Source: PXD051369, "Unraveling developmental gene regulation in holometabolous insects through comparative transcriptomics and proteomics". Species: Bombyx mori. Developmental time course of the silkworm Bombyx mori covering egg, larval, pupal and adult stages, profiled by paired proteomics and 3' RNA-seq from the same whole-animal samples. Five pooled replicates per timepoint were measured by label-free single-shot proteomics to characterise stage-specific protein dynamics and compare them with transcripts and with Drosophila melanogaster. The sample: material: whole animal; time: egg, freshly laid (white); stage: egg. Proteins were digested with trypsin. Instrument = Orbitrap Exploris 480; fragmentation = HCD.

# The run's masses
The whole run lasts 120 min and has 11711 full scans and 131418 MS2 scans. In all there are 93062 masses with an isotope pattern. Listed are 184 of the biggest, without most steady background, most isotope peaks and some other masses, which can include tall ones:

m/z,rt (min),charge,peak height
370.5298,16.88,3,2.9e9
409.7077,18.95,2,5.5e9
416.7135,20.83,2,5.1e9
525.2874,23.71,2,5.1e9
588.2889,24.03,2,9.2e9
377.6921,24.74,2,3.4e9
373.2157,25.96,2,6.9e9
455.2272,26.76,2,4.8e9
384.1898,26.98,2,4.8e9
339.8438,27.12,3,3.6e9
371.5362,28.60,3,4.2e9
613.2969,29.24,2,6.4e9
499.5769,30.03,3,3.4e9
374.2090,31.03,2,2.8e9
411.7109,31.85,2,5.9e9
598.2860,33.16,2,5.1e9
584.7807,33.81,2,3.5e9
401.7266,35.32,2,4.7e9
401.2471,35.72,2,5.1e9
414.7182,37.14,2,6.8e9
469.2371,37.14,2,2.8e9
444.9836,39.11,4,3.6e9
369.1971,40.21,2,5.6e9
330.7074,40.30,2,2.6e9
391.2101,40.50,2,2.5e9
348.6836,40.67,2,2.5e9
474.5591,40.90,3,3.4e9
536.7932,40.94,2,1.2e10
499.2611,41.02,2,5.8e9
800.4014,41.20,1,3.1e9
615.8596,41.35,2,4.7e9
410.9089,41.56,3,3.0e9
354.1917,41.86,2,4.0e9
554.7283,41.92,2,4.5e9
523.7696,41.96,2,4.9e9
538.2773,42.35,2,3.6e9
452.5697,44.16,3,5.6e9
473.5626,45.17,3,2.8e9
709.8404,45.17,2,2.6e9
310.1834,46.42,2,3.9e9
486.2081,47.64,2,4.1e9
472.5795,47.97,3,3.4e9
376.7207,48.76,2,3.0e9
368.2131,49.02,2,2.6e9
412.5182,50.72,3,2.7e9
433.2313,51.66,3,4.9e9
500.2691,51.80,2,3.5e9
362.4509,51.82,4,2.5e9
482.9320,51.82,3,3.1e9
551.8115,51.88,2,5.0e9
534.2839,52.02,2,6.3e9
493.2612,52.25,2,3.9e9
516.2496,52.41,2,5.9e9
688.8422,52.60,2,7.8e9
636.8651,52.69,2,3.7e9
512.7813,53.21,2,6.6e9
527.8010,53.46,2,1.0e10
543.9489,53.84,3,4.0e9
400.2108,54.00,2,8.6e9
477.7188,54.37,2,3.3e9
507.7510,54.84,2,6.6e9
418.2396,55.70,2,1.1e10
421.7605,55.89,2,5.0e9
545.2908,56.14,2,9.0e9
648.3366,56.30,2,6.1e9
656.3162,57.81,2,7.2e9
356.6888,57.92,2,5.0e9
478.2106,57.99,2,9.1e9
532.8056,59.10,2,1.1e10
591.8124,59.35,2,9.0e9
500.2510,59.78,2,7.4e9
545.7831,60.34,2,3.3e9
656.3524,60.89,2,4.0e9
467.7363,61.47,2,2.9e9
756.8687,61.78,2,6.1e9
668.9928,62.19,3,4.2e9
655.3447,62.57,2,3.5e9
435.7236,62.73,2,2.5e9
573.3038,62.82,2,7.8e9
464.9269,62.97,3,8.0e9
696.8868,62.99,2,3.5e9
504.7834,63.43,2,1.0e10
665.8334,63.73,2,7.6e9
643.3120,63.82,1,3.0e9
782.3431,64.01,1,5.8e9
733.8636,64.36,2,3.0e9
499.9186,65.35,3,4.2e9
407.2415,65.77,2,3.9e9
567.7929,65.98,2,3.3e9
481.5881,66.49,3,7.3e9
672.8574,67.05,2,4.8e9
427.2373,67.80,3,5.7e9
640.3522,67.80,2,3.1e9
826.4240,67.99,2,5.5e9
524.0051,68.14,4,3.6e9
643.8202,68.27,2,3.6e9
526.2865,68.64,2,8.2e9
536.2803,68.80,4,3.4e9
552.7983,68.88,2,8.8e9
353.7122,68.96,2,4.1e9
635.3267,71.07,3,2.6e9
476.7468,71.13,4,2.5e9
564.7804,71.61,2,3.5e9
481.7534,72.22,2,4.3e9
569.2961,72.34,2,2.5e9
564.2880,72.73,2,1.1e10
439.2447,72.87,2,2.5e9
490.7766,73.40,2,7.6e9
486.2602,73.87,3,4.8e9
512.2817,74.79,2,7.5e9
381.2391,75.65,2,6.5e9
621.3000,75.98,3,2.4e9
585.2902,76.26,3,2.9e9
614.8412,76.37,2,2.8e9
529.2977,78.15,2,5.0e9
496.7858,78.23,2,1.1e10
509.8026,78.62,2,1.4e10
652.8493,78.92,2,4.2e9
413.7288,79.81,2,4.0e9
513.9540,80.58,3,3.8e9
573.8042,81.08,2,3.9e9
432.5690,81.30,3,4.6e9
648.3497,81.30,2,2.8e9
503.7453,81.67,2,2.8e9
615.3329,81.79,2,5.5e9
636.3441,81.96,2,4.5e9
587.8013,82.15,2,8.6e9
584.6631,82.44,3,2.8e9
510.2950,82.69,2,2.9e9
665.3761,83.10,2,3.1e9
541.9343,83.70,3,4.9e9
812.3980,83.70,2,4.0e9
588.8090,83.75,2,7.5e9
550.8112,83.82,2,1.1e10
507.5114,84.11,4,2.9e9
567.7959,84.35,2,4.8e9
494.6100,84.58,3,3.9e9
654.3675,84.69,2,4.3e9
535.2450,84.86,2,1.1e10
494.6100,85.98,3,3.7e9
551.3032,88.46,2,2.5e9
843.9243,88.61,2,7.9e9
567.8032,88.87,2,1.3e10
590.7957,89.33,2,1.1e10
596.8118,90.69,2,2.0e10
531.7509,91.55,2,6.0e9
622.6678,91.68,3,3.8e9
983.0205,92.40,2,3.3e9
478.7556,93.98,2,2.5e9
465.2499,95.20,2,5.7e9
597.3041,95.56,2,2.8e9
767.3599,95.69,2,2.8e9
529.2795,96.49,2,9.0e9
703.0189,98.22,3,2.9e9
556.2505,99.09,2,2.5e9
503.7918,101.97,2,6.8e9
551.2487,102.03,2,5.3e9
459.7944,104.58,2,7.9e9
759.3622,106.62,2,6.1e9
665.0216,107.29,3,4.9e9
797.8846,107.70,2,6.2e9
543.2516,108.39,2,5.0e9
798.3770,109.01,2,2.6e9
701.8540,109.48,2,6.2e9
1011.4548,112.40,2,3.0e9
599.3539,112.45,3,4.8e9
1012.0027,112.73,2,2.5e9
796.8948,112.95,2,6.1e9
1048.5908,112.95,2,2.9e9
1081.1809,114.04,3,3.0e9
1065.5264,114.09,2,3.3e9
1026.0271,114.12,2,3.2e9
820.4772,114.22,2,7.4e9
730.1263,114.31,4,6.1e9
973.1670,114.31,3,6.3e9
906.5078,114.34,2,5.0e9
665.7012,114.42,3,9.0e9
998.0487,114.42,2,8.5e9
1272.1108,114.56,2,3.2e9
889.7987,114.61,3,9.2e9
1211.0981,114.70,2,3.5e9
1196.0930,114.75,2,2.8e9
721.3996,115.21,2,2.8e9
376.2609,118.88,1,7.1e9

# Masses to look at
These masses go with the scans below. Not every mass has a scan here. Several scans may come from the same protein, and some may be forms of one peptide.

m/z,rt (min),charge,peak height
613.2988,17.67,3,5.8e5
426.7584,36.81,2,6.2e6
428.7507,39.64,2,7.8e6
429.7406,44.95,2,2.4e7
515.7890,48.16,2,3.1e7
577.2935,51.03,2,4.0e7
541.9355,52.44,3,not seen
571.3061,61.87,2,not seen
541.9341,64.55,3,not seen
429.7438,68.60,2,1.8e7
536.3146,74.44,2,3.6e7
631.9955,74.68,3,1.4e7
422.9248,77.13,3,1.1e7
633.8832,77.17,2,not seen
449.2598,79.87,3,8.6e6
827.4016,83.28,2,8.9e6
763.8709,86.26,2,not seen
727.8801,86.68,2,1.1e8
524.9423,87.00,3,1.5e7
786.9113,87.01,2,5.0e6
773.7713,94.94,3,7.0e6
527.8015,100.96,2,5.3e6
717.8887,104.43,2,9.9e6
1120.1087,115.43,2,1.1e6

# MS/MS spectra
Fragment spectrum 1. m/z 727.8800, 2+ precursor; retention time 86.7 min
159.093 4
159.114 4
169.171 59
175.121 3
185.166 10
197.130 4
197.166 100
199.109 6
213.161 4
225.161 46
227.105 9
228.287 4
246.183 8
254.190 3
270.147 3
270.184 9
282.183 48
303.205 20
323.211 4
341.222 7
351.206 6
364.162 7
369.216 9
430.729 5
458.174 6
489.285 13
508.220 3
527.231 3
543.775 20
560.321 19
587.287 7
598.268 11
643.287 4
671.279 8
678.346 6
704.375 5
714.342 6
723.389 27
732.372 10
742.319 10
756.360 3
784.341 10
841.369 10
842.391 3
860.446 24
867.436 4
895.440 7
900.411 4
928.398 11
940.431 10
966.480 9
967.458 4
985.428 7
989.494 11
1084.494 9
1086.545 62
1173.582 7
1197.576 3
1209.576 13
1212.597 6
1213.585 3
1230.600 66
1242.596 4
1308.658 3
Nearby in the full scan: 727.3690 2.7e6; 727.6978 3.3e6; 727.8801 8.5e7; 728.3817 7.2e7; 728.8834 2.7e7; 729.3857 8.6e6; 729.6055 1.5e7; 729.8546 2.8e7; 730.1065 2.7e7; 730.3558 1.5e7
Likeliest peptide: unidentified

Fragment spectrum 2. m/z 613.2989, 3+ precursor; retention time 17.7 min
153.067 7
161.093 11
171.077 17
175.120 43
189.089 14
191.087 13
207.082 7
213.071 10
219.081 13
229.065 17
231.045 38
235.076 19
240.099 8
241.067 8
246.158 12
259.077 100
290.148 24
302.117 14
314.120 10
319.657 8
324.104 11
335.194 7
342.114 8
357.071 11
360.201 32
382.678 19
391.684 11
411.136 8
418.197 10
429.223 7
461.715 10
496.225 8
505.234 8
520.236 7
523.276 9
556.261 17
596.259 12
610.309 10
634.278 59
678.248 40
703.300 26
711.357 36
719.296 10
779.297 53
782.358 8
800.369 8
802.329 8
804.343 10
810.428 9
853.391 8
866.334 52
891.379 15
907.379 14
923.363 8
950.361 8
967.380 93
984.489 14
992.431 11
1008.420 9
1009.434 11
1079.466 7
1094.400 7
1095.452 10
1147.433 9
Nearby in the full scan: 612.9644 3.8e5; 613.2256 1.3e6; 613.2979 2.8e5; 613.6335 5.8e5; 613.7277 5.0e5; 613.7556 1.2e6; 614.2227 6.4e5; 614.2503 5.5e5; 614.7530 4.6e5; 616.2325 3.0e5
Likeliest peptide: RAHGTDGSASSVTSSTTSK at M+1 [probable]
Labelled peaks: 335.19: y3 +TSK, 610.31: y6 +SST, 711.36: y7 +T, 810.43: y8 +V, 984.49: y10 +SS, 523.28: b5, 319.66: b6++ +D, 782.36: b8 +GS, 391.68: b8++, 853.39: b9 +A, 382.68: b8-H2O++, 418.20: b9-H2O++, 461.72: b10-H2O++, 505.23: b11-H2O++

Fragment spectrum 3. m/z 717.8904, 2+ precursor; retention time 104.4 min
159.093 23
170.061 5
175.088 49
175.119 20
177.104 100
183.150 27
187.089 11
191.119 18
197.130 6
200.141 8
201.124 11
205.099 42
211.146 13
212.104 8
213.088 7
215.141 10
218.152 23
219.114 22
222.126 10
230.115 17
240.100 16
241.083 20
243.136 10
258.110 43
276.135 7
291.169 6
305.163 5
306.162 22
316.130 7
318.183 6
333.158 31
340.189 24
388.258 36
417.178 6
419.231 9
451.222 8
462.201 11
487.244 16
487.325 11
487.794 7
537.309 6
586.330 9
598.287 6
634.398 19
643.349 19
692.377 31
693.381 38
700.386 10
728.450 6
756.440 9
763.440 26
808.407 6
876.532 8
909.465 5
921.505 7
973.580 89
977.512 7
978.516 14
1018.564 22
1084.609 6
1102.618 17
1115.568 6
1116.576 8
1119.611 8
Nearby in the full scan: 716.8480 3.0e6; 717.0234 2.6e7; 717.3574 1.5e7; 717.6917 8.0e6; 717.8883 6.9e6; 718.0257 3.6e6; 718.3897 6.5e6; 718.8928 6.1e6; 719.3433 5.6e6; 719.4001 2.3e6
Likeliest peptide: GFQEPIEFVGIAK [confident]
Labelled peaks: 218.15: y2 +AK, 388.26: y4 +GI, 487.33: y5 +V, 634.40: y6 +F, 763.44: y7 +E, 876.53: y8 +I, 973.58: y9 +P, 1102.62: y10 +E, 205.10: b2 +GF, 333.16: b3 +Q, 462.20: b4 +E, 200.14: y2-H2O, 201.12: y2-NH3, 1084.61: y10-H2O, 187.09: b2-H2O, 316.13: b3-NH3, 177.10: a2, 305.16: a3, 183.15: PI-CO internal, 211.15: PI internal, 215.14: IE-CO internal, 230.12: QE-CO internal, 240.10: QE-H2O internal, 243.14: IE internal, 258.11: QE internal, 276.14: FQ internal, 340.19: EPI internal, 586.33: PIEFV internal, 643.35: PIEFVG internal

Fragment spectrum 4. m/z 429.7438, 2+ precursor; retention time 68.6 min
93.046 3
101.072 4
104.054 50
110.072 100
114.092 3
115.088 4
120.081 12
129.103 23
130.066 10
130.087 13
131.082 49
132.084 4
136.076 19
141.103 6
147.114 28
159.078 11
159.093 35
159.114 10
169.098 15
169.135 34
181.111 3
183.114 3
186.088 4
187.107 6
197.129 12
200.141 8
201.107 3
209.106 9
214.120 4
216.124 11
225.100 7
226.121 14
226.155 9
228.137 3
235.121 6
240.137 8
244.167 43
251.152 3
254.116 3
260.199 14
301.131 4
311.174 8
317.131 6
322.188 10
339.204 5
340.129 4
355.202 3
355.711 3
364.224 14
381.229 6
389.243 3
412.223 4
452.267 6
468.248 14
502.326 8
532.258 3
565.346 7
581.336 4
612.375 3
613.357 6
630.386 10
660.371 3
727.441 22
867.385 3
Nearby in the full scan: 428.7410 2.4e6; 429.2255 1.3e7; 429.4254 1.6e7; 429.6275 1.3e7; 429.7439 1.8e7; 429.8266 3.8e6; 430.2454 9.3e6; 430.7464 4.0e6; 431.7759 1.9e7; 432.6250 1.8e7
Likeliest peptide: MPQLELK [confident]
Labelled peaks: 147.11: y1 +K, 260.20: y2 +L, 389.24: y3 +E, 502.33: y4 +L, 630.39: y5 +Q, 727.44: y6 +P, 364.22: y6++, 129.10: y1-H2O, 130.09: y1-NH3, 612.38: y5-H2O, 613.36: y5-NH3, 355.71: y6-NH3++, 201.11: a2, 339.20: PQL internal, 468.25: PQLE internal, 581.34: PQLEL internal, 101.07: imm(Q), 104.05: imm(M)
Likely interfering peptide: VSAPVNLYHSHDAWLAHPK, 5+, precursor 429.23. Ions: 187.11: b2, 244.17: y2, 355.20: b4, 381.23: y3, 452.27: y4, 565.35: y5

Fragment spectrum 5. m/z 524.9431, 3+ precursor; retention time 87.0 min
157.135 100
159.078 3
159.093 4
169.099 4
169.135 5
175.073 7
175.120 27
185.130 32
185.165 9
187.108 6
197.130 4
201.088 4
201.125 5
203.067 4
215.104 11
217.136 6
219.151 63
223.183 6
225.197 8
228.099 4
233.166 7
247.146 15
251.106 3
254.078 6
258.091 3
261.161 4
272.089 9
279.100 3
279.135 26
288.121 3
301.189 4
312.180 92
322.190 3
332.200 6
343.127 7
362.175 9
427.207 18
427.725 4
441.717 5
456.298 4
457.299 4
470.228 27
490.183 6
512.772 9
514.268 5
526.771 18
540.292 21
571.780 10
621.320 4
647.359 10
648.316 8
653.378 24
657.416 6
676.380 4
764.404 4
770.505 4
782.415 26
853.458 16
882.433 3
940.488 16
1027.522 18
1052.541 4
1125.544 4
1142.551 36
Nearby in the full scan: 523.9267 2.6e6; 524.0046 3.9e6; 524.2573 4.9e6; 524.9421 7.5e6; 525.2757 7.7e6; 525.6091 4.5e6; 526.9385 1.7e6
Likeliest peptide: ALFVDSSAELIDHR [confident]
Labelled peaks: 175.12: y1 +R, 312.18: y2 +H, 427.21: y3 +D, 540.29: y4 +I, 653.38: y5 +L, 782.42: y6 +E, 853.46: y7 +A, 940.49: y8 +S, 1027.52: y9 +S, 514.27: y9++, 1142.55: y10 +D, 571.78: y10++, 621.32: y11++ +V, 185.13: b2 +AL, 332.20: b3 +F, 764.40: y6-H2O, 157.14: a2, 159.08: SA internal, 175.07: SS internal, 187.11: VD-CO internal, 201.09: AE internal, 203.07: DS internal, 215.10: VD internal, 219.15: FV-CO internal, 233.17: LF-CO internal, 247.15: FV internal, 261.16: LF internal, 288.12: SAE internal, 362.18: FVD internal

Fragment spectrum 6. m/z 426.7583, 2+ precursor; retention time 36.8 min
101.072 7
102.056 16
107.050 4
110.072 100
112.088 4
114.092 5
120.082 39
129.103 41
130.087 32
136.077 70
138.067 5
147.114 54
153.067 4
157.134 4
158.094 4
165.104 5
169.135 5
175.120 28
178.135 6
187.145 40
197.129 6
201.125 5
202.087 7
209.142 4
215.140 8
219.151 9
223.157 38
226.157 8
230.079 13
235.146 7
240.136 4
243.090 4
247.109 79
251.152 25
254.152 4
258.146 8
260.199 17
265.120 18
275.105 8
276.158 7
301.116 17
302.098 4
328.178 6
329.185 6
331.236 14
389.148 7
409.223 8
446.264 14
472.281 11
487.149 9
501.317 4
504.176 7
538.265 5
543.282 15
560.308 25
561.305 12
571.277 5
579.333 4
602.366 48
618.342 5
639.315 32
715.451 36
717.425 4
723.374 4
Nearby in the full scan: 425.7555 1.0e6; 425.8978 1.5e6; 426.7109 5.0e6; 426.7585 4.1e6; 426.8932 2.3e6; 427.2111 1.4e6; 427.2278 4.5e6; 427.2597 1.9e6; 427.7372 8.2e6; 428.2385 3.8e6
Likeliest peptide: HLTNLVR [confident]
Labelled peaks: 175.12: y1 +R, 501.32: y4 +NLV, 602.37: y5 +T, 715.45: y6 +L, 251.15: b2 +HL, 579.33: b5 +TNL, 158.09: y1-NH3, 223.16: a2, 329.19: LTN internal, 110.07: imm(H), 112.09: imm(R-NH3)

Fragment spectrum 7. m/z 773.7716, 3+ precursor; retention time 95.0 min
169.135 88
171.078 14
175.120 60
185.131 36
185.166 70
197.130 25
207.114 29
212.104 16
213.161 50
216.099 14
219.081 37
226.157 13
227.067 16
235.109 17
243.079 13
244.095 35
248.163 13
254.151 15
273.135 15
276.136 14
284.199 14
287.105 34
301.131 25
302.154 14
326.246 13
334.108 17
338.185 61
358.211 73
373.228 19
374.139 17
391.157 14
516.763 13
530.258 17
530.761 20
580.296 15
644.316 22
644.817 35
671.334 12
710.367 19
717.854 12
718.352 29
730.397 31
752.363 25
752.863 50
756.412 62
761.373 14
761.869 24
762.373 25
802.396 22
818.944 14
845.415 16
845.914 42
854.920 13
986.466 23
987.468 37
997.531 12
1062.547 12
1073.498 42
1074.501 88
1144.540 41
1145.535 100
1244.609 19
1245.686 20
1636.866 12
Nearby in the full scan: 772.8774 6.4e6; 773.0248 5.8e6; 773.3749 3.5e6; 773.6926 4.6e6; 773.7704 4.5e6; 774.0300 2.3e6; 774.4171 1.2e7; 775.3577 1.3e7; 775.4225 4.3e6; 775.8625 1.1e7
Likeliest peptide: VILAATDGLYHLRPDNVIPNK [possible]
Labelled peaks: 358.21: y3 +PNK, 997.53: y18++, 213.16: b2 +VI, 326.25: b3 +L, 185.17: a2

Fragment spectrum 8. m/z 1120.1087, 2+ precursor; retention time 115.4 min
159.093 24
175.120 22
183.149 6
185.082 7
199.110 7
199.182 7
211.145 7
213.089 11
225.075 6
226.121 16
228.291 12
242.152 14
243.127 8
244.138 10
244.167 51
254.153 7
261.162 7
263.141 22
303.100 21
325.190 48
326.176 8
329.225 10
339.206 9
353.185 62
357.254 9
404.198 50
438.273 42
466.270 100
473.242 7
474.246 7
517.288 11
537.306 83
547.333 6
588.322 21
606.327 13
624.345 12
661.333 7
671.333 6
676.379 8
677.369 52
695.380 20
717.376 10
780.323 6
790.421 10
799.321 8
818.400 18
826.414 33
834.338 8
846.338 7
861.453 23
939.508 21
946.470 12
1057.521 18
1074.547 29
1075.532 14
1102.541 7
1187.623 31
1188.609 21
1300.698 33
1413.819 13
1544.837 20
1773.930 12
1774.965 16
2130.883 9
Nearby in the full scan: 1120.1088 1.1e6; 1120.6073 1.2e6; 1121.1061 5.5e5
Likeliest peptide: [Gln->pyro-Glu]-QGALIASAMILIQQTEALC[Carbamidomethyl]PK [probable]
Labelled peaks: 244.17: y2 +PK, 404.20: y3 +C[Carbamidomethyl], 517.29: y4 +L, 588.32: y5 +A, 717.38: y6 +E, 818.40: y7 +T, 946.47: y8 +Q, 1074.55: y9 +Q, 1187.62: y10 +I, 1300.70: y11 +L, 1544.84: y13 +MI, 1773.93: y16 +ASA, 353.19: b4, 466.27: b5 +I, 537.31: b6 +A, 624.35: b7 +S, 695.38: b8 +A, 826.41: b9 +M, 939.51: b10 +I, 1057.52: y9-NH3, 606.33: b7-H2O, 677.37: b8-H2O, 325.19: a4, 438.27: a5, 242.15: IQ internal

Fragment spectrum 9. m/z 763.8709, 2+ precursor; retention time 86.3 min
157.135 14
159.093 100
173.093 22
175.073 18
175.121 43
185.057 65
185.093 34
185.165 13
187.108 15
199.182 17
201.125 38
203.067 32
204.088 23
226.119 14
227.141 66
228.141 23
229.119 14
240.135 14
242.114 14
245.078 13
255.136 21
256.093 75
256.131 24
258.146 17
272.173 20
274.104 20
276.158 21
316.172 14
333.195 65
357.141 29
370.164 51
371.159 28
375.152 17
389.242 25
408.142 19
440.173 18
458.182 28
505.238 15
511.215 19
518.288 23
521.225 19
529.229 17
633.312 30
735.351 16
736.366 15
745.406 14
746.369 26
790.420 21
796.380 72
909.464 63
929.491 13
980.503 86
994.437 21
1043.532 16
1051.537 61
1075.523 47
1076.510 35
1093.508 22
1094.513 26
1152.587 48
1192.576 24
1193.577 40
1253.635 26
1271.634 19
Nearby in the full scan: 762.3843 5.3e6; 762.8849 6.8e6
Likeliest peptide: DSATTAAIYDELEK [confident]
Labelled peaks: 276.16: y2 +EK, 389.24: y3 +L, 518.29: y4 +E, 633.31: y5 +D, 796.38: y6 +Y, 909.46: y7 +I, 980.50: y8 +A, 1051.54: y9 +A, 1152.59: y10 +T, 1253.64: y11 +T, 203.07: b2 +DS, 274.10: b3 +A, 375.15: b4 +T, 258.15: y2-H2O, 185.06: b2-H2O, 256.09: b3-H2O, 357.14: b4-H2O, 529.23: b6-H2O, 175.07: a2, 173.09: AT internal, 245.08: DE internal, 408.14: YDE internal, 521.23: IYDE internal

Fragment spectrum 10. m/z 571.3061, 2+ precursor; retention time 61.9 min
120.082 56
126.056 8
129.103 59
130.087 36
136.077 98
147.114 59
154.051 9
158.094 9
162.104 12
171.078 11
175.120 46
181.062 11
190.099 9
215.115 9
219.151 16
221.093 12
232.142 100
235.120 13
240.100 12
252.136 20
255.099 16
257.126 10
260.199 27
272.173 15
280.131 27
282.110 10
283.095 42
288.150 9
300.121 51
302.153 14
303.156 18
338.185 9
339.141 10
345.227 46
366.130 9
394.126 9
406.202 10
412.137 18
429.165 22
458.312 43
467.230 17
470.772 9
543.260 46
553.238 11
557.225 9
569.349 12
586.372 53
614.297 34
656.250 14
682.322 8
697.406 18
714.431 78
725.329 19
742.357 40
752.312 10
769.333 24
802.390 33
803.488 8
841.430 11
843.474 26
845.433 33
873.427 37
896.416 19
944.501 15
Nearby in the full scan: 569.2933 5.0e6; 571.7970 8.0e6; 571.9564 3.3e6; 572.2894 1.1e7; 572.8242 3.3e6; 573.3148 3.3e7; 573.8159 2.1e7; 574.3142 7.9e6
Likeliest peptide: SNHADMLILK [confident]
Labelled peaks: 147.11: y1 +K, 260.20: y2 +L, 470.77: y8++, 339.14: b3 +SNH, 656.25: b6 +ADM, 769.33: b7 +L, 129.10: y1-H2O, 130.09: y1-NH3, 714.43: y6-H2O, 752.31: b7-NH3
Likely interfering peptide: AARPYGEGAVQFYER, 3+, precursor 571.95. Ions: 175.12: y1, 467.23: y3, 614.30: y4, 742.36: y5, 802.39: b8, 841.43: y6, 873.43: b9

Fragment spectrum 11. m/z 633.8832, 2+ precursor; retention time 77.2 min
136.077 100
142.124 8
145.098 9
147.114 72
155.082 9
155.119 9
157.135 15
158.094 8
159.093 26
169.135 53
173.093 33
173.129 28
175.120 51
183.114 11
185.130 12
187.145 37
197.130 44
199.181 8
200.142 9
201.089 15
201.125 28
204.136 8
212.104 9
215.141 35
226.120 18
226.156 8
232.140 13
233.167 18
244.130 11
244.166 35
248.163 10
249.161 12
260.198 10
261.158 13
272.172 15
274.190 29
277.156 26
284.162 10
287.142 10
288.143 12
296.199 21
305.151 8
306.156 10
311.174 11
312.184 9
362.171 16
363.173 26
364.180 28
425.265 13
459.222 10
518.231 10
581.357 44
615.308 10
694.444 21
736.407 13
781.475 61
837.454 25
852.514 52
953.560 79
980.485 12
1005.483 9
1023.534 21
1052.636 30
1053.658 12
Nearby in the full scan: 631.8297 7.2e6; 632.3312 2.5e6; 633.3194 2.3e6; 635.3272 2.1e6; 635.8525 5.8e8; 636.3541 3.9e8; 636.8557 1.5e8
Likeliest peptide: LTVTASLGVIHR [confident]
Labelled peaks: 175.12: y1 +R, 312.18: y2 +H, 425.27: y3 +I, 581.36: y5 +GV, 694.44: y6 +L, 781.48: y7 +S, 852.51: y8 +A, 953.56: y9 +T, 1052.64: y10 +V, 215.14: b2 +LT, 158.09: y1-NH3, 197.13: b2-H2O, 296.20: b3-H2O, 187.15: a2

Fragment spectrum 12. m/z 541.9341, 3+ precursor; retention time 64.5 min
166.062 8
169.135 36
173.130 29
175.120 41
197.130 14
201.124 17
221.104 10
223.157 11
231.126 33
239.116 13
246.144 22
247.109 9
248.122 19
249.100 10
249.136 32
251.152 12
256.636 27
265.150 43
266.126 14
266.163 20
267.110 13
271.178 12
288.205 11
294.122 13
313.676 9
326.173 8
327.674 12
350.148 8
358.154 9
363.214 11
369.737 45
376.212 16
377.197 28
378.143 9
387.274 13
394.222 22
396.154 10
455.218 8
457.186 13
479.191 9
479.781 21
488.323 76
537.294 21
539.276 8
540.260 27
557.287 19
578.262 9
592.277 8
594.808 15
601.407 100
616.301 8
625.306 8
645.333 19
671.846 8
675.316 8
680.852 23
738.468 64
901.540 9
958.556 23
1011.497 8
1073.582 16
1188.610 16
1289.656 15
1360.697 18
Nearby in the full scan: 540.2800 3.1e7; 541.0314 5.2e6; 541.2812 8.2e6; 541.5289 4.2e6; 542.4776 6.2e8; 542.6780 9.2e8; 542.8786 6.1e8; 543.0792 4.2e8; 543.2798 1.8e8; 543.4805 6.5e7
Likeliest peptide: no reliable match
Seems to contain ions of: KHQYPVEEHTVATDDGYHLTVLR, 5+, precursor 542.48. Ions: 175.12: y1, 266.16: b2, 288.21: y2, 387.27: y3, 394.22: b3, 488.32: y4, 557.29: b4, 601.41: y5, 1289.66: y11

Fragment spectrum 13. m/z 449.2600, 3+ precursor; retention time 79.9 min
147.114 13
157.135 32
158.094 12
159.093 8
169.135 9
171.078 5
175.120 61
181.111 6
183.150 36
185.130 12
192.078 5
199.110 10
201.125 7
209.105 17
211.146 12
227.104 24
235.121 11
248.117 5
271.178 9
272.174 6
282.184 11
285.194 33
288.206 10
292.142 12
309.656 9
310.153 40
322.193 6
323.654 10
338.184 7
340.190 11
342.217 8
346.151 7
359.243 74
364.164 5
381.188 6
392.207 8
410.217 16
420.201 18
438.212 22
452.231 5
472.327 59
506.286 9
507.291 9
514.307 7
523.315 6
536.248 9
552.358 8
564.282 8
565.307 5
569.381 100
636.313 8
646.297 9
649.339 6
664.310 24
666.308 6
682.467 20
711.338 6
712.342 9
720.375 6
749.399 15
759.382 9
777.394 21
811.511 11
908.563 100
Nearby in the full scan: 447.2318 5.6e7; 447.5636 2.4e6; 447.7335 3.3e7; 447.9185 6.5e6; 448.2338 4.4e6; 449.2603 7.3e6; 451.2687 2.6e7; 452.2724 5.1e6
Likeliest peptide: GATAHPELPIALR [confident]
Labelled peaks: 175.12: y1 +R, 288.21: y2 +L, 359.24: y3 +A, 472.33: y4 +I, 569.38: y5 +P, 285.19: y5++, 682.47: y6 +L, 811.51: y7 +E, 908.56: y8 +P, 523.32: y9++ +H, 438.21: b5, 664.31: b7 +PE, 777.39: b8 +L, 158.09: y1-NH3, 271.18: y2-NH3, 342.22: y3-NH3, 552.36: y5-NH3, 514.31: y9-H2O++, 420.20: b5-H2O, 646.30: b7-H2O, 323.65: b7-H2O++, 759.38: b8-H2O, 410.22: a5, 636.31: a7, 749.40: a8, 157.14: IA-CO internal, 181.11: AH-CO internal, 183.15: LP-CO internal, 185.13: IA internal, 199.11: PE-CO internal, 209.11: AH internal, 211.15: LP internal, 227.10: PE internal, 235.12: HP internal, 282.18: PIA internal, 292.14: TAH-H2O internal, 310.15: TAH internal, 340.19: PEL internal, 346.15: HPE-H2O internal, 364.16: HPE internal, 381.19: ATAH internal

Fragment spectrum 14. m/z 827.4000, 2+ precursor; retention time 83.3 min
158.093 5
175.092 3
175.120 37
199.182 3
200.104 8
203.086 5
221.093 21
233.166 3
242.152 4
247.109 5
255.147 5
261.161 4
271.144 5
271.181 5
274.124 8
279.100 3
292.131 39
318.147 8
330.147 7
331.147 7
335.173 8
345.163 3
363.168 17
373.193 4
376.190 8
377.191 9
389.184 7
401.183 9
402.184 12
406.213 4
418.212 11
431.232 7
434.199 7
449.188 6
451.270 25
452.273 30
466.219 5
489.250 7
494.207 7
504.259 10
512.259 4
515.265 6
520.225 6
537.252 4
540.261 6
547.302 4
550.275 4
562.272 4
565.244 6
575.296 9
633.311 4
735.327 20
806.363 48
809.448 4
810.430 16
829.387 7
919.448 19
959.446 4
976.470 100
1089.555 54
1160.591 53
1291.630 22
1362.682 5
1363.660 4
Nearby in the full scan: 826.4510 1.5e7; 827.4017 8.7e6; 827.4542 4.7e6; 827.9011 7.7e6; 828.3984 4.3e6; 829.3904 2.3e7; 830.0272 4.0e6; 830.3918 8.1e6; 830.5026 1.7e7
Likeliest peptide: YGAAMALGIAC[Carbamidomethyl]AGTGNR [confident]
Labelled peaks: 175.12: y1 +R, 504.26: y5, 575.30: y6 +A, 735.33: y7 +C[Carbamidomethyl], 806.36: y8 +A, 919.45: y9 +I, 976.47: y10 +G, 1089.56: y11 +L, 1160.59: y12 +A, 1291.63: y13 +M, 1362.68: y14 +A, 221.09: b2 +YG, 292.13: b3 +A, 363.17: b4 +A, 494.21: b5 +M, 565.24: b6 +A, 158.09: y1-NH3, 959.45: y10-NH3, 203.09: b2-H2O, 274.12: b3-H2O, 335.17: a4, 537.25: a6, 200.10: GAA internal, 242.15: ALG internal, 331.15: GAAM internal, 345.16: IAC[Carbamidomethyl] internal, 373.19: MALG internal, 402.18: GIAC[Carbamidomethyl] internal

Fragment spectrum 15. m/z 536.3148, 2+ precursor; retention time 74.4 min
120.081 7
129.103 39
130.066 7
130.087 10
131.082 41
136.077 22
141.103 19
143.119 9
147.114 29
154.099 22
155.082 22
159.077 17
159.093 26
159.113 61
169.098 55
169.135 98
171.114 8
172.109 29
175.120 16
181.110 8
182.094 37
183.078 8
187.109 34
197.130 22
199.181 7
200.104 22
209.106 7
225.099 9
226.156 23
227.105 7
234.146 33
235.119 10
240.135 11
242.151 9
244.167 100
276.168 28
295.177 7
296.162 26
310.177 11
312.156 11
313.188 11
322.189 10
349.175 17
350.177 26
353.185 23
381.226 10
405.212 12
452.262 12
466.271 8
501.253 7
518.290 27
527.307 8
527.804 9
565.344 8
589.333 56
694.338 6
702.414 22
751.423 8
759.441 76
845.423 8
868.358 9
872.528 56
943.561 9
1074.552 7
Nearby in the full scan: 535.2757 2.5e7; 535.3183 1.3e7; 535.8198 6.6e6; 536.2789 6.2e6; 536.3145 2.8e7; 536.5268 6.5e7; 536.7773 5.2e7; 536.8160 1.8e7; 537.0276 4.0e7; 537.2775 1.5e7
Likeliest peptide: QALGLALETR [confident]
Labelled peaks: 175.12: y1 +R, 276.17: y2 +T, 405.21: y3 +E, 518.29: y4 +L, 589.33: y5 +A, 702.41: y6 +L, 759.44: y7 +G, 872.53: y8 +L, 943.56: y9 +A, 200.10: b2 +QA, 313.19: b3 +L, 182.09: b2-H2O, 183.08: b2-NH3, 295.18: b3-H2O, 296.16: b3-NH3, 353.19: b4-NH3, 466.27: b5-NH3, 172.11: a2, 527.31: parent-H2O++, 527.80: parent-NH3++, 242.15: ALG internal

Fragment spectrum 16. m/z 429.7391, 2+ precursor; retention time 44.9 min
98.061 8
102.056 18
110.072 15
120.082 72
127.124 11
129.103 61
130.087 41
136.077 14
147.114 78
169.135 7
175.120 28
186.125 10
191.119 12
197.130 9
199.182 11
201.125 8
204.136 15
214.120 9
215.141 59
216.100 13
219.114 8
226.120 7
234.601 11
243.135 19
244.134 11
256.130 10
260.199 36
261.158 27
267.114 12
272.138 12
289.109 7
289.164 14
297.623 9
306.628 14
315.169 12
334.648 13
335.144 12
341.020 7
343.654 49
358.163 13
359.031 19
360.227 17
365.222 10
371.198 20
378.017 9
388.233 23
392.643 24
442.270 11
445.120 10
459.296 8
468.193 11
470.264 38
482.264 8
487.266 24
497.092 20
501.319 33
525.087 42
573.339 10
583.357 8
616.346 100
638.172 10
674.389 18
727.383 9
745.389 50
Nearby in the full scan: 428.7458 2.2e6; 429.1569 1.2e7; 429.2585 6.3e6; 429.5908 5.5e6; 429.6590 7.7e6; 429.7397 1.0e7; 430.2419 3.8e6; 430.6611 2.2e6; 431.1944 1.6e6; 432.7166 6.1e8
Likeliest peptide: LEDIVNR [confident]
Labelled peaks: 175.12: y1 +R, 289.16: y2 +N, 388.23: y3 +V, 501.32: y4 +I, 616.35: y5 +D, 745.39: y6 +E, 243.14: b2 +LE, 358.16: b3 +D, 272.14: y2-NH3, 727.38: y6-H2O, 215.14: a2, 102.06: imm(E)

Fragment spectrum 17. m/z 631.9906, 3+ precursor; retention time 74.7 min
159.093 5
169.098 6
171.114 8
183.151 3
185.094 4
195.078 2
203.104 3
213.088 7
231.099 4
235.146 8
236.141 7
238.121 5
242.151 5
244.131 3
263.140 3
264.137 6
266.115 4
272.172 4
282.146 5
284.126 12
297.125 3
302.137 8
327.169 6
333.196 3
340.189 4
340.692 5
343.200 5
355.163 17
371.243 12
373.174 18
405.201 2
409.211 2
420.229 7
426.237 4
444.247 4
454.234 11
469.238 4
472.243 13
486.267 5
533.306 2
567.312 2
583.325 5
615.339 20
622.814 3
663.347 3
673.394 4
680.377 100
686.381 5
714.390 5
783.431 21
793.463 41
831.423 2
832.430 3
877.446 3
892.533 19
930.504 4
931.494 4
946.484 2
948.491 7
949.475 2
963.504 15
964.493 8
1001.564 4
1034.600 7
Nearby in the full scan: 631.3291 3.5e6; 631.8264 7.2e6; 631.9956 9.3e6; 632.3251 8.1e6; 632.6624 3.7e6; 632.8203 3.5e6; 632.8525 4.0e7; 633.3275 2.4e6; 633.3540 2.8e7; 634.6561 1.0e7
Likeliest peptide: SNSKPSLYAYPAPLEEK [probable]
Labelled peaks: 405.20: y3 +EEK, 203.10: y3++, 615.34: y5 +PL, 686.38: y6 +A, 783.43: y7 +P, 946.48: y8 +Y, 714.39: b7, 877.45: b8 +Y, 948.49: b9 +A
Likely interfering peptide: ETAAVIPPDVPR, 2+, precursor 632.85. Ions: 231.10: b2, 272.17: y2, 302.14: b3, 371.24: y3, 373.17: b4, 472.24: b5, 486.27: y4, 583.33: y5, 680.38: y6, 793.46: y7, 892.53: y8, 1034.60: y10

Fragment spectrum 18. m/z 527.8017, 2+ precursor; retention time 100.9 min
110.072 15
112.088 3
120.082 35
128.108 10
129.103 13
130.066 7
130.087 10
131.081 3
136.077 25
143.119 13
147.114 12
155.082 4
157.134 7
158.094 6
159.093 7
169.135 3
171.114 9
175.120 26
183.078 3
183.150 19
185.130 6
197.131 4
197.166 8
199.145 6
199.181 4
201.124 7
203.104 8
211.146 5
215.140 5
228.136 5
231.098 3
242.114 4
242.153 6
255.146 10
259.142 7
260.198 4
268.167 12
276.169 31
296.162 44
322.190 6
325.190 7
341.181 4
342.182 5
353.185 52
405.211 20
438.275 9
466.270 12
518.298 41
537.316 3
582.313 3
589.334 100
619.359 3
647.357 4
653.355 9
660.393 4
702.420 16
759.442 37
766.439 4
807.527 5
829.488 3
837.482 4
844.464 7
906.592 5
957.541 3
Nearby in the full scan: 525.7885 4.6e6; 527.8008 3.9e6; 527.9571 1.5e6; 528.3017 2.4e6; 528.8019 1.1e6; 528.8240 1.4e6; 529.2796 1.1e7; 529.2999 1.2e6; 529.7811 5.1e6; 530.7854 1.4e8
Relative to scan 15, the neutral mass is about 17.03 Da lighter. Shared peaks include scan 15's y1, y2, y3, y4, y5, y6 and y7. Shifted by that mass: that scan's b2 to 183.08, b3 to 296.16.
Likeliest peptide: [Gln->pyro-Glu]-QALGLALETR [confident]
Labelled peaks: 175.12: y1 +R, 276.17: y2 +T, 405.21: y3 +E, 518.30: y4 +L, 589.33: y5 +A, 702.42: y6 +L, 759.44: y7 +G, 183.08: b2 +[Gln->pyro-Glu]-QA, 296.16: b3 +L, 353.19: b4 +G, 466.27: b5 +L, 158.09: y1-NH3, 259.14: y2-NH3, 155.08: a2, 268.17: a3, 325.19: a4, 438.28: a5, 143.12: LG-CO internal, 157.13: AL-CO internal, 171.11: LG internal, 185.13: AL internal, 203.10: ET-CO internal, 231.10: ET internal, 242.15: ALG internal, 112.09: imm(R-NH3)

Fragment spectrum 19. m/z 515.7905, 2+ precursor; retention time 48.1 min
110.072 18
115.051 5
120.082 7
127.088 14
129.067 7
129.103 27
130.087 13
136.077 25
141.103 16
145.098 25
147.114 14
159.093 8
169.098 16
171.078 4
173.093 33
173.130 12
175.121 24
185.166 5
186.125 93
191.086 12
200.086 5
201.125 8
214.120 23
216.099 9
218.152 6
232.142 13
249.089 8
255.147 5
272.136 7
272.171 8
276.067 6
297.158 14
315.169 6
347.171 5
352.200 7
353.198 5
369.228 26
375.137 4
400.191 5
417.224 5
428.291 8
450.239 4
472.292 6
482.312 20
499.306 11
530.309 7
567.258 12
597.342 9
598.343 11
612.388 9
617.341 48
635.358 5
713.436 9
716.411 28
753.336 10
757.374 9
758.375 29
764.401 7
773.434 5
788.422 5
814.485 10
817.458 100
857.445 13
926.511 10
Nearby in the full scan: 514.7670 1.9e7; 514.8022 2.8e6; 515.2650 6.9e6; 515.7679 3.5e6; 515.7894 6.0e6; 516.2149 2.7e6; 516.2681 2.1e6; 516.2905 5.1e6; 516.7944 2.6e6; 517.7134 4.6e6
Likeliest peptide: NVTVSLQNR [confident]
Labelled peaks: 175.12: y1 +R, 417.22: y3 +QN, 530.31: y4 +L, 617.34: y5 +S, 716.41: y6 +V, 817.46: y7 +T, 214.12: b2 +NV, 315.17: b3 +T, 272.14: y2-NH3, 297.16: b3-H2O, 186.13: a2
Likely interfering peptide: TAVC[Carbamidomethyl]DIPPR, 2+, precursor 514.77. Ions: 173.09: b2, 272.17: y2, 369.23: y3, 482.31: y4, 597.34: y5, 757.37: y6

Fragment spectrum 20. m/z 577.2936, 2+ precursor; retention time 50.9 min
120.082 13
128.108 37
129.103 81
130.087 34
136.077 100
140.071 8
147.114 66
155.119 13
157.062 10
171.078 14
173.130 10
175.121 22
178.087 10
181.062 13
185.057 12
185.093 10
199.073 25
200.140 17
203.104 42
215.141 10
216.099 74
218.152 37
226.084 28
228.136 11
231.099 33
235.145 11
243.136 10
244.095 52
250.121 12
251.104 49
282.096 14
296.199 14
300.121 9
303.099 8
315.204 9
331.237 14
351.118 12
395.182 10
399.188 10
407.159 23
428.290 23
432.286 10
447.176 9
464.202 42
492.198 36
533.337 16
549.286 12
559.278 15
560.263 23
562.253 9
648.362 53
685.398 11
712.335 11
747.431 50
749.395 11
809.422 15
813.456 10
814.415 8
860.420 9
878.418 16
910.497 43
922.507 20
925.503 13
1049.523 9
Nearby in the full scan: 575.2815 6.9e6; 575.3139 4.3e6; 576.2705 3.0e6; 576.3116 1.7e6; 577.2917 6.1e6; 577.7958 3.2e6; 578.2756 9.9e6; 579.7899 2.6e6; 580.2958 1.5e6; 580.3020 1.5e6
Likeliest peptide: NEYVDTTIAK [confident]
Labelled peaks: 147.11: y1 +K, 218.15: y2 +A, 331.24: y3 +I, 432.29: y4 +T, 533.34: y5 +T, 648.36: y6 +D, 747.43: y7 +V, 910.50: y8 +Y, 244.10: b2 +NE, 407.16: b3 +Y, 129.10: y1-H2O, 130.09: y1-NH3, 200.14: y2-H2O, 226.08: b2-H2O, 216.10: a2, 185.09: TT-H2O internal, 203.10: TT internal, 215.14: TI internal, 136.08: imm(Y)

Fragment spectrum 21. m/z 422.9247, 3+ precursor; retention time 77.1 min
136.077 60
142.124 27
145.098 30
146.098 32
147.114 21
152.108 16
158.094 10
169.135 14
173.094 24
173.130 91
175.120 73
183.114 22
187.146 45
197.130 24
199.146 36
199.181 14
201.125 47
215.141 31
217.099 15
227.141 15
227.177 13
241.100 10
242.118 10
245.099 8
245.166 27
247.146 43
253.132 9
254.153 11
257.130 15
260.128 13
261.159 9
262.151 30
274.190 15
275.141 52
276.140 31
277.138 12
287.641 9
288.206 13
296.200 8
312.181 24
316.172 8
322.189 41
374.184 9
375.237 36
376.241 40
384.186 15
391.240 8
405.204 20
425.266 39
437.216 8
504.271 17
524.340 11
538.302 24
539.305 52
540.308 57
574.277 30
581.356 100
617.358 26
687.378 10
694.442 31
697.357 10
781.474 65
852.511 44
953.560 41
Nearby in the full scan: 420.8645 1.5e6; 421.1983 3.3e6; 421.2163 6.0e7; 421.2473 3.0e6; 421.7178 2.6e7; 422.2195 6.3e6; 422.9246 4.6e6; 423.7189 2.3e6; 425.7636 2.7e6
The same neutral mass as scan 11, in a different charge state and at about the same time. The peaks in common include scan 11's y1, y2, y3, y5, y6, y7, y8 and y9.
Likeliest peptide: LTVTASLGVIHR [confident]
Labelled peaks: 175.12: y1 +R, 312.18: y2 +H, 425.27: y3 +I, 524.34: y4 +V, 581.36: y5 +G, 694.44: y6 +L, 781.47: y7 +S, 391.24: y7++, 852.51: y8 +A, 953.56: y9 +T, 215.14: b2 +LT, 158.09: y1-NH3, 197.13: b2-H2O, 296.20: b3-H2O, 187.15: a2, 260.13: TAS internal

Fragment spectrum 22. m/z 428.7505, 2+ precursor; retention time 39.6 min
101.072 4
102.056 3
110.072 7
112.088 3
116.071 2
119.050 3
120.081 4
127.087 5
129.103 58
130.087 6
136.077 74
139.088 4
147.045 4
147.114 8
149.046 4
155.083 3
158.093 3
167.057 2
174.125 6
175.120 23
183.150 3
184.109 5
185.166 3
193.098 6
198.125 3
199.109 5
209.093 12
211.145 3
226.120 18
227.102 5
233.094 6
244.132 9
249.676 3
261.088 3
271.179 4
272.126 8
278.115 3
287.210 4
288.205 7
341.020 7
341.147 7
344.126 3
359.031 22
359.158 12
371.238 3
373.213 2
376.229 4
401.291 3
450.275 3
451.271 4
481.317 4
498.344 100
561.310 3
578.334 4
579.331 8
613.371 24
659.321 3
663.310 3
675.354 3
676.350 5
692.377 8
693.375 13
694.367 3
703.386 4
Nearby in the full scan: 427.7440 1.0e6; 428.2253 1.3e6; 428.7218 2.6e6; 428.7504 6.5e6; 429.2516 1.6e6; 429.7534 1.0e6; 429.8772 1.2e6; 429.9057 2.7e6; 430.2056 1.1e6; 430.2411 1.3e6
Likeliest peptide: DKDPLLR [confident]
Labelled peaks: 175.12: y1 +R, 288.21: y2 +L, 401.29: y3 +L, 498.34: y4 +P, 249.68: y4++, 613.37: y5 +D, 371.24: y6++ +K, 244.13: b2 +DK, 359.16: b3 +D, 158.09: y1-NH3, 271.18: y2-NH3, 481.32: y4-NH3, 226.12: b2-H2O, 227.10: b2-NH3, 341.15: b3-H2O, 112.09: imm(R-NH3)

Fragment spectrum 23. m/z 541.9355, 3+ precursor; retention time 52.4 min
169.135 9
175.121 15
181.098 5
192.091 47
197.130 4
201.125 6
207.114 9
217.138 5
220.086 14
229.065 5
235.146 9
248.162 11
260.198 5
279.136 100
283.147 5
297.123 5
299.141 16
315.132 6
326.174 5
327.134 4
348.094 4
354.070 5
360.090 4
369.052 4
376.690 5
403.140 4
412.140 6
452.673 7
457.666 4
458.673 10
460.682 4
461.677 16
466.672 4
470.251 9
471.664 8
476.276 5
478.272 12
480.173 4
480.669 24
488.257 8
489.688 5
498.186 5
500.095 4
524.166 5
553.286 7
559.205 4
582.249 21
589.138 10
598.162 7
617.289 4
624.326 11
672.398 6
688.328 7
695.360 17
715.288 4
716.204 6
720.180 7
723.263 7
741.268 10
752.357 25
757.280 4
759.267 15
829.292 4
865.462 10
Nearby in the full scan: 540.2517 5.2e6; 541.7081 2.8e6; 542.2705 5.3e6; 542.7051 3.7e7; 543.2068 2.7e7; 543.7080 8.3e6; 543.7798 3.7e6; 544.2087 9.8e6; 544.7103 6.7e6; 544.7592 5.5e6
Likeliest peptide: HGGC[Carbamidomethyl]LGLGLAAM[Oxidation]GTHR [confident]
Labelled peaks: 175.12: y1 +R, 207.11: y3++ +TH, 470.25: y4 +G, 617.29: y5 +M[Oxidation], 688.33: y6 +A, 412.14: b4, 582.25: b6 +LG, 752.36: b8 +LG, 553.29: y5-CH4SO, 624.33: y6-CH4SO, 695.36: y7-CH4SO

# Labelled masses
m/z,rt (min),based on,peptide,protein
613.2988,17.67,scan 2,RAHGTDGSASSVTSSTTSK at M+1,26S proteasome non-ATPase regulatory subunit 1 (A0A8R2AM35)
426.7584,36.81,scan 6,HLTNLVR,Ubiquitin-like protein 7 (A0A8R2APF0)
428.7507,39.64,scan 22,DKDPLLR,26S proteasome non-ATPase regulatory subunit 1 (A0A8R2AM35)
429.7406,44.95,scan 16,LEDIVNR,26S proteasome non-ATPase regulatory subunit 1 (A0A8R2AM35)
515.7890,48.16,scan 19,NVTVSLQNR,26S proteasome non-ATPase regulatory subunit 1 (A0A8R2AM35)
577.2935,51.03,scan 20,NEYVDTTIAK,26S proteasome non-ATPase regulatory subunit 1 (A0A8R2AM35)
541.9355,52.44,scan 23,HGGC[Carbamidomethyl]LGLGLAAM[Oxidation]GTHR,26S proteasome non-ATPase regulatory subunit 1 (A0A8R2AM35)
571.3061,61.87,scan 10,SNHADMLILK,26S proteasome non-ATPase regulatory subunit 1 (A0A8R2AM35)
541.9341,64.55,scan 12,unassigned,-
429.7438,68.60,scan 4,MPQLELK,26S proteasome non-ATPase regulatory subunit 1 (A0A8R2AM35)
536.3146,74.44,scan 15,QALGLALETR,26S proteasome non-ATPase regulatory subunit 1 (A0A8R2AM35)
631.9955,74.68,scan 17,SNSKPSLYAYPAPLEEK,26S proteasome non-ATPase regulatory subunit 1 (A0A8R2AM35)
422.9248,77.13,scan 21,LTVTASLGVIHR,26S proteasome non-ATPase regulatory subunit 1 (A0A8R2AM35)
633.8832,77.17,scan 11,LTVTASLGVIHR,26S proteasome non-ATPase regulatory subunit 1 (A0A8R2AM35)
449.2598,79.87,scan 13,GATAHPELPIALR,Ubiquitin-like protein 7 (A0A8R2APF0)
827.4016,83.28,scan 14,YGAAMALGIAC[Carbamidomethyl]AGTGNR,26S proteasome non-ATPase regulatory subunit 1 (A0A8R2AM35)
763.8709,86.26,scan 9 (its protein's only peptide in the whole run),DSATTAAIYDELEK,MICOS complex subunit MIC13 (A0A8R2QXZ4) (rests on one peptide)
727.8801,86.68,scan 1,unassigned,-
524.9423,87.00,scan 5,ALFVDSSAELIDHR,26S proteasome non-ATPase regulatory subunit 1 (A0A8R2AM35)
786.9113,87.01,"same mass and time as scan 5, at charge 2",ALFVDSSAELIDHR,26S proteasome non-ATPase regulatory subunit 1 (A0A8R2AM35)
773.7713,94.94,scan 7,VILAATDGLYHLRPDNVIPNK (uncertain),"Ommochrome-binding protein (A0A8R1WIS7), if the peptide is right"
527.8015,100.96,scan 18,[Gln->pyro-Glu]-QALGLALETR,26S proteasome non-ATPase regulatory subunit 1 (A0A8R2AM35)
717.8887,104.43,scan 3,GFQEPIEFVGIAK,Ommochrome-binding protein (A0A8R1WIS7)
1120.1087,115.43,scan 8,[Gln->pyro-Glu]-QGALIASAMILIQQTEALC[Carbamidomethyl]PK,26S proteasome non-ATPase regulatory subunit 1 (A0A8R2AM35)

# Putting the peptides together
- Scans 2, 4, 5, 8, 10, 11, 14, 15, 16, 17, 18, 19, 20, 21, 22 and 23: 14 peptides of 26S proteasome non-ATPase regulatory subunit 1 (A0A8R2AM35). These scans cover residues 95-104, 115-135, 148-157, 349-358, 406-417, 479-494, 577-583, 654-670, 690-710, 748-756, 802-825 and 848-866 of its 995 residues.
- Scans 6 and 13: 2 peptides of Ubiquitin-like protein 7 (A0A8R2APF0). These scans cover residues 169-188 of its 377 residues.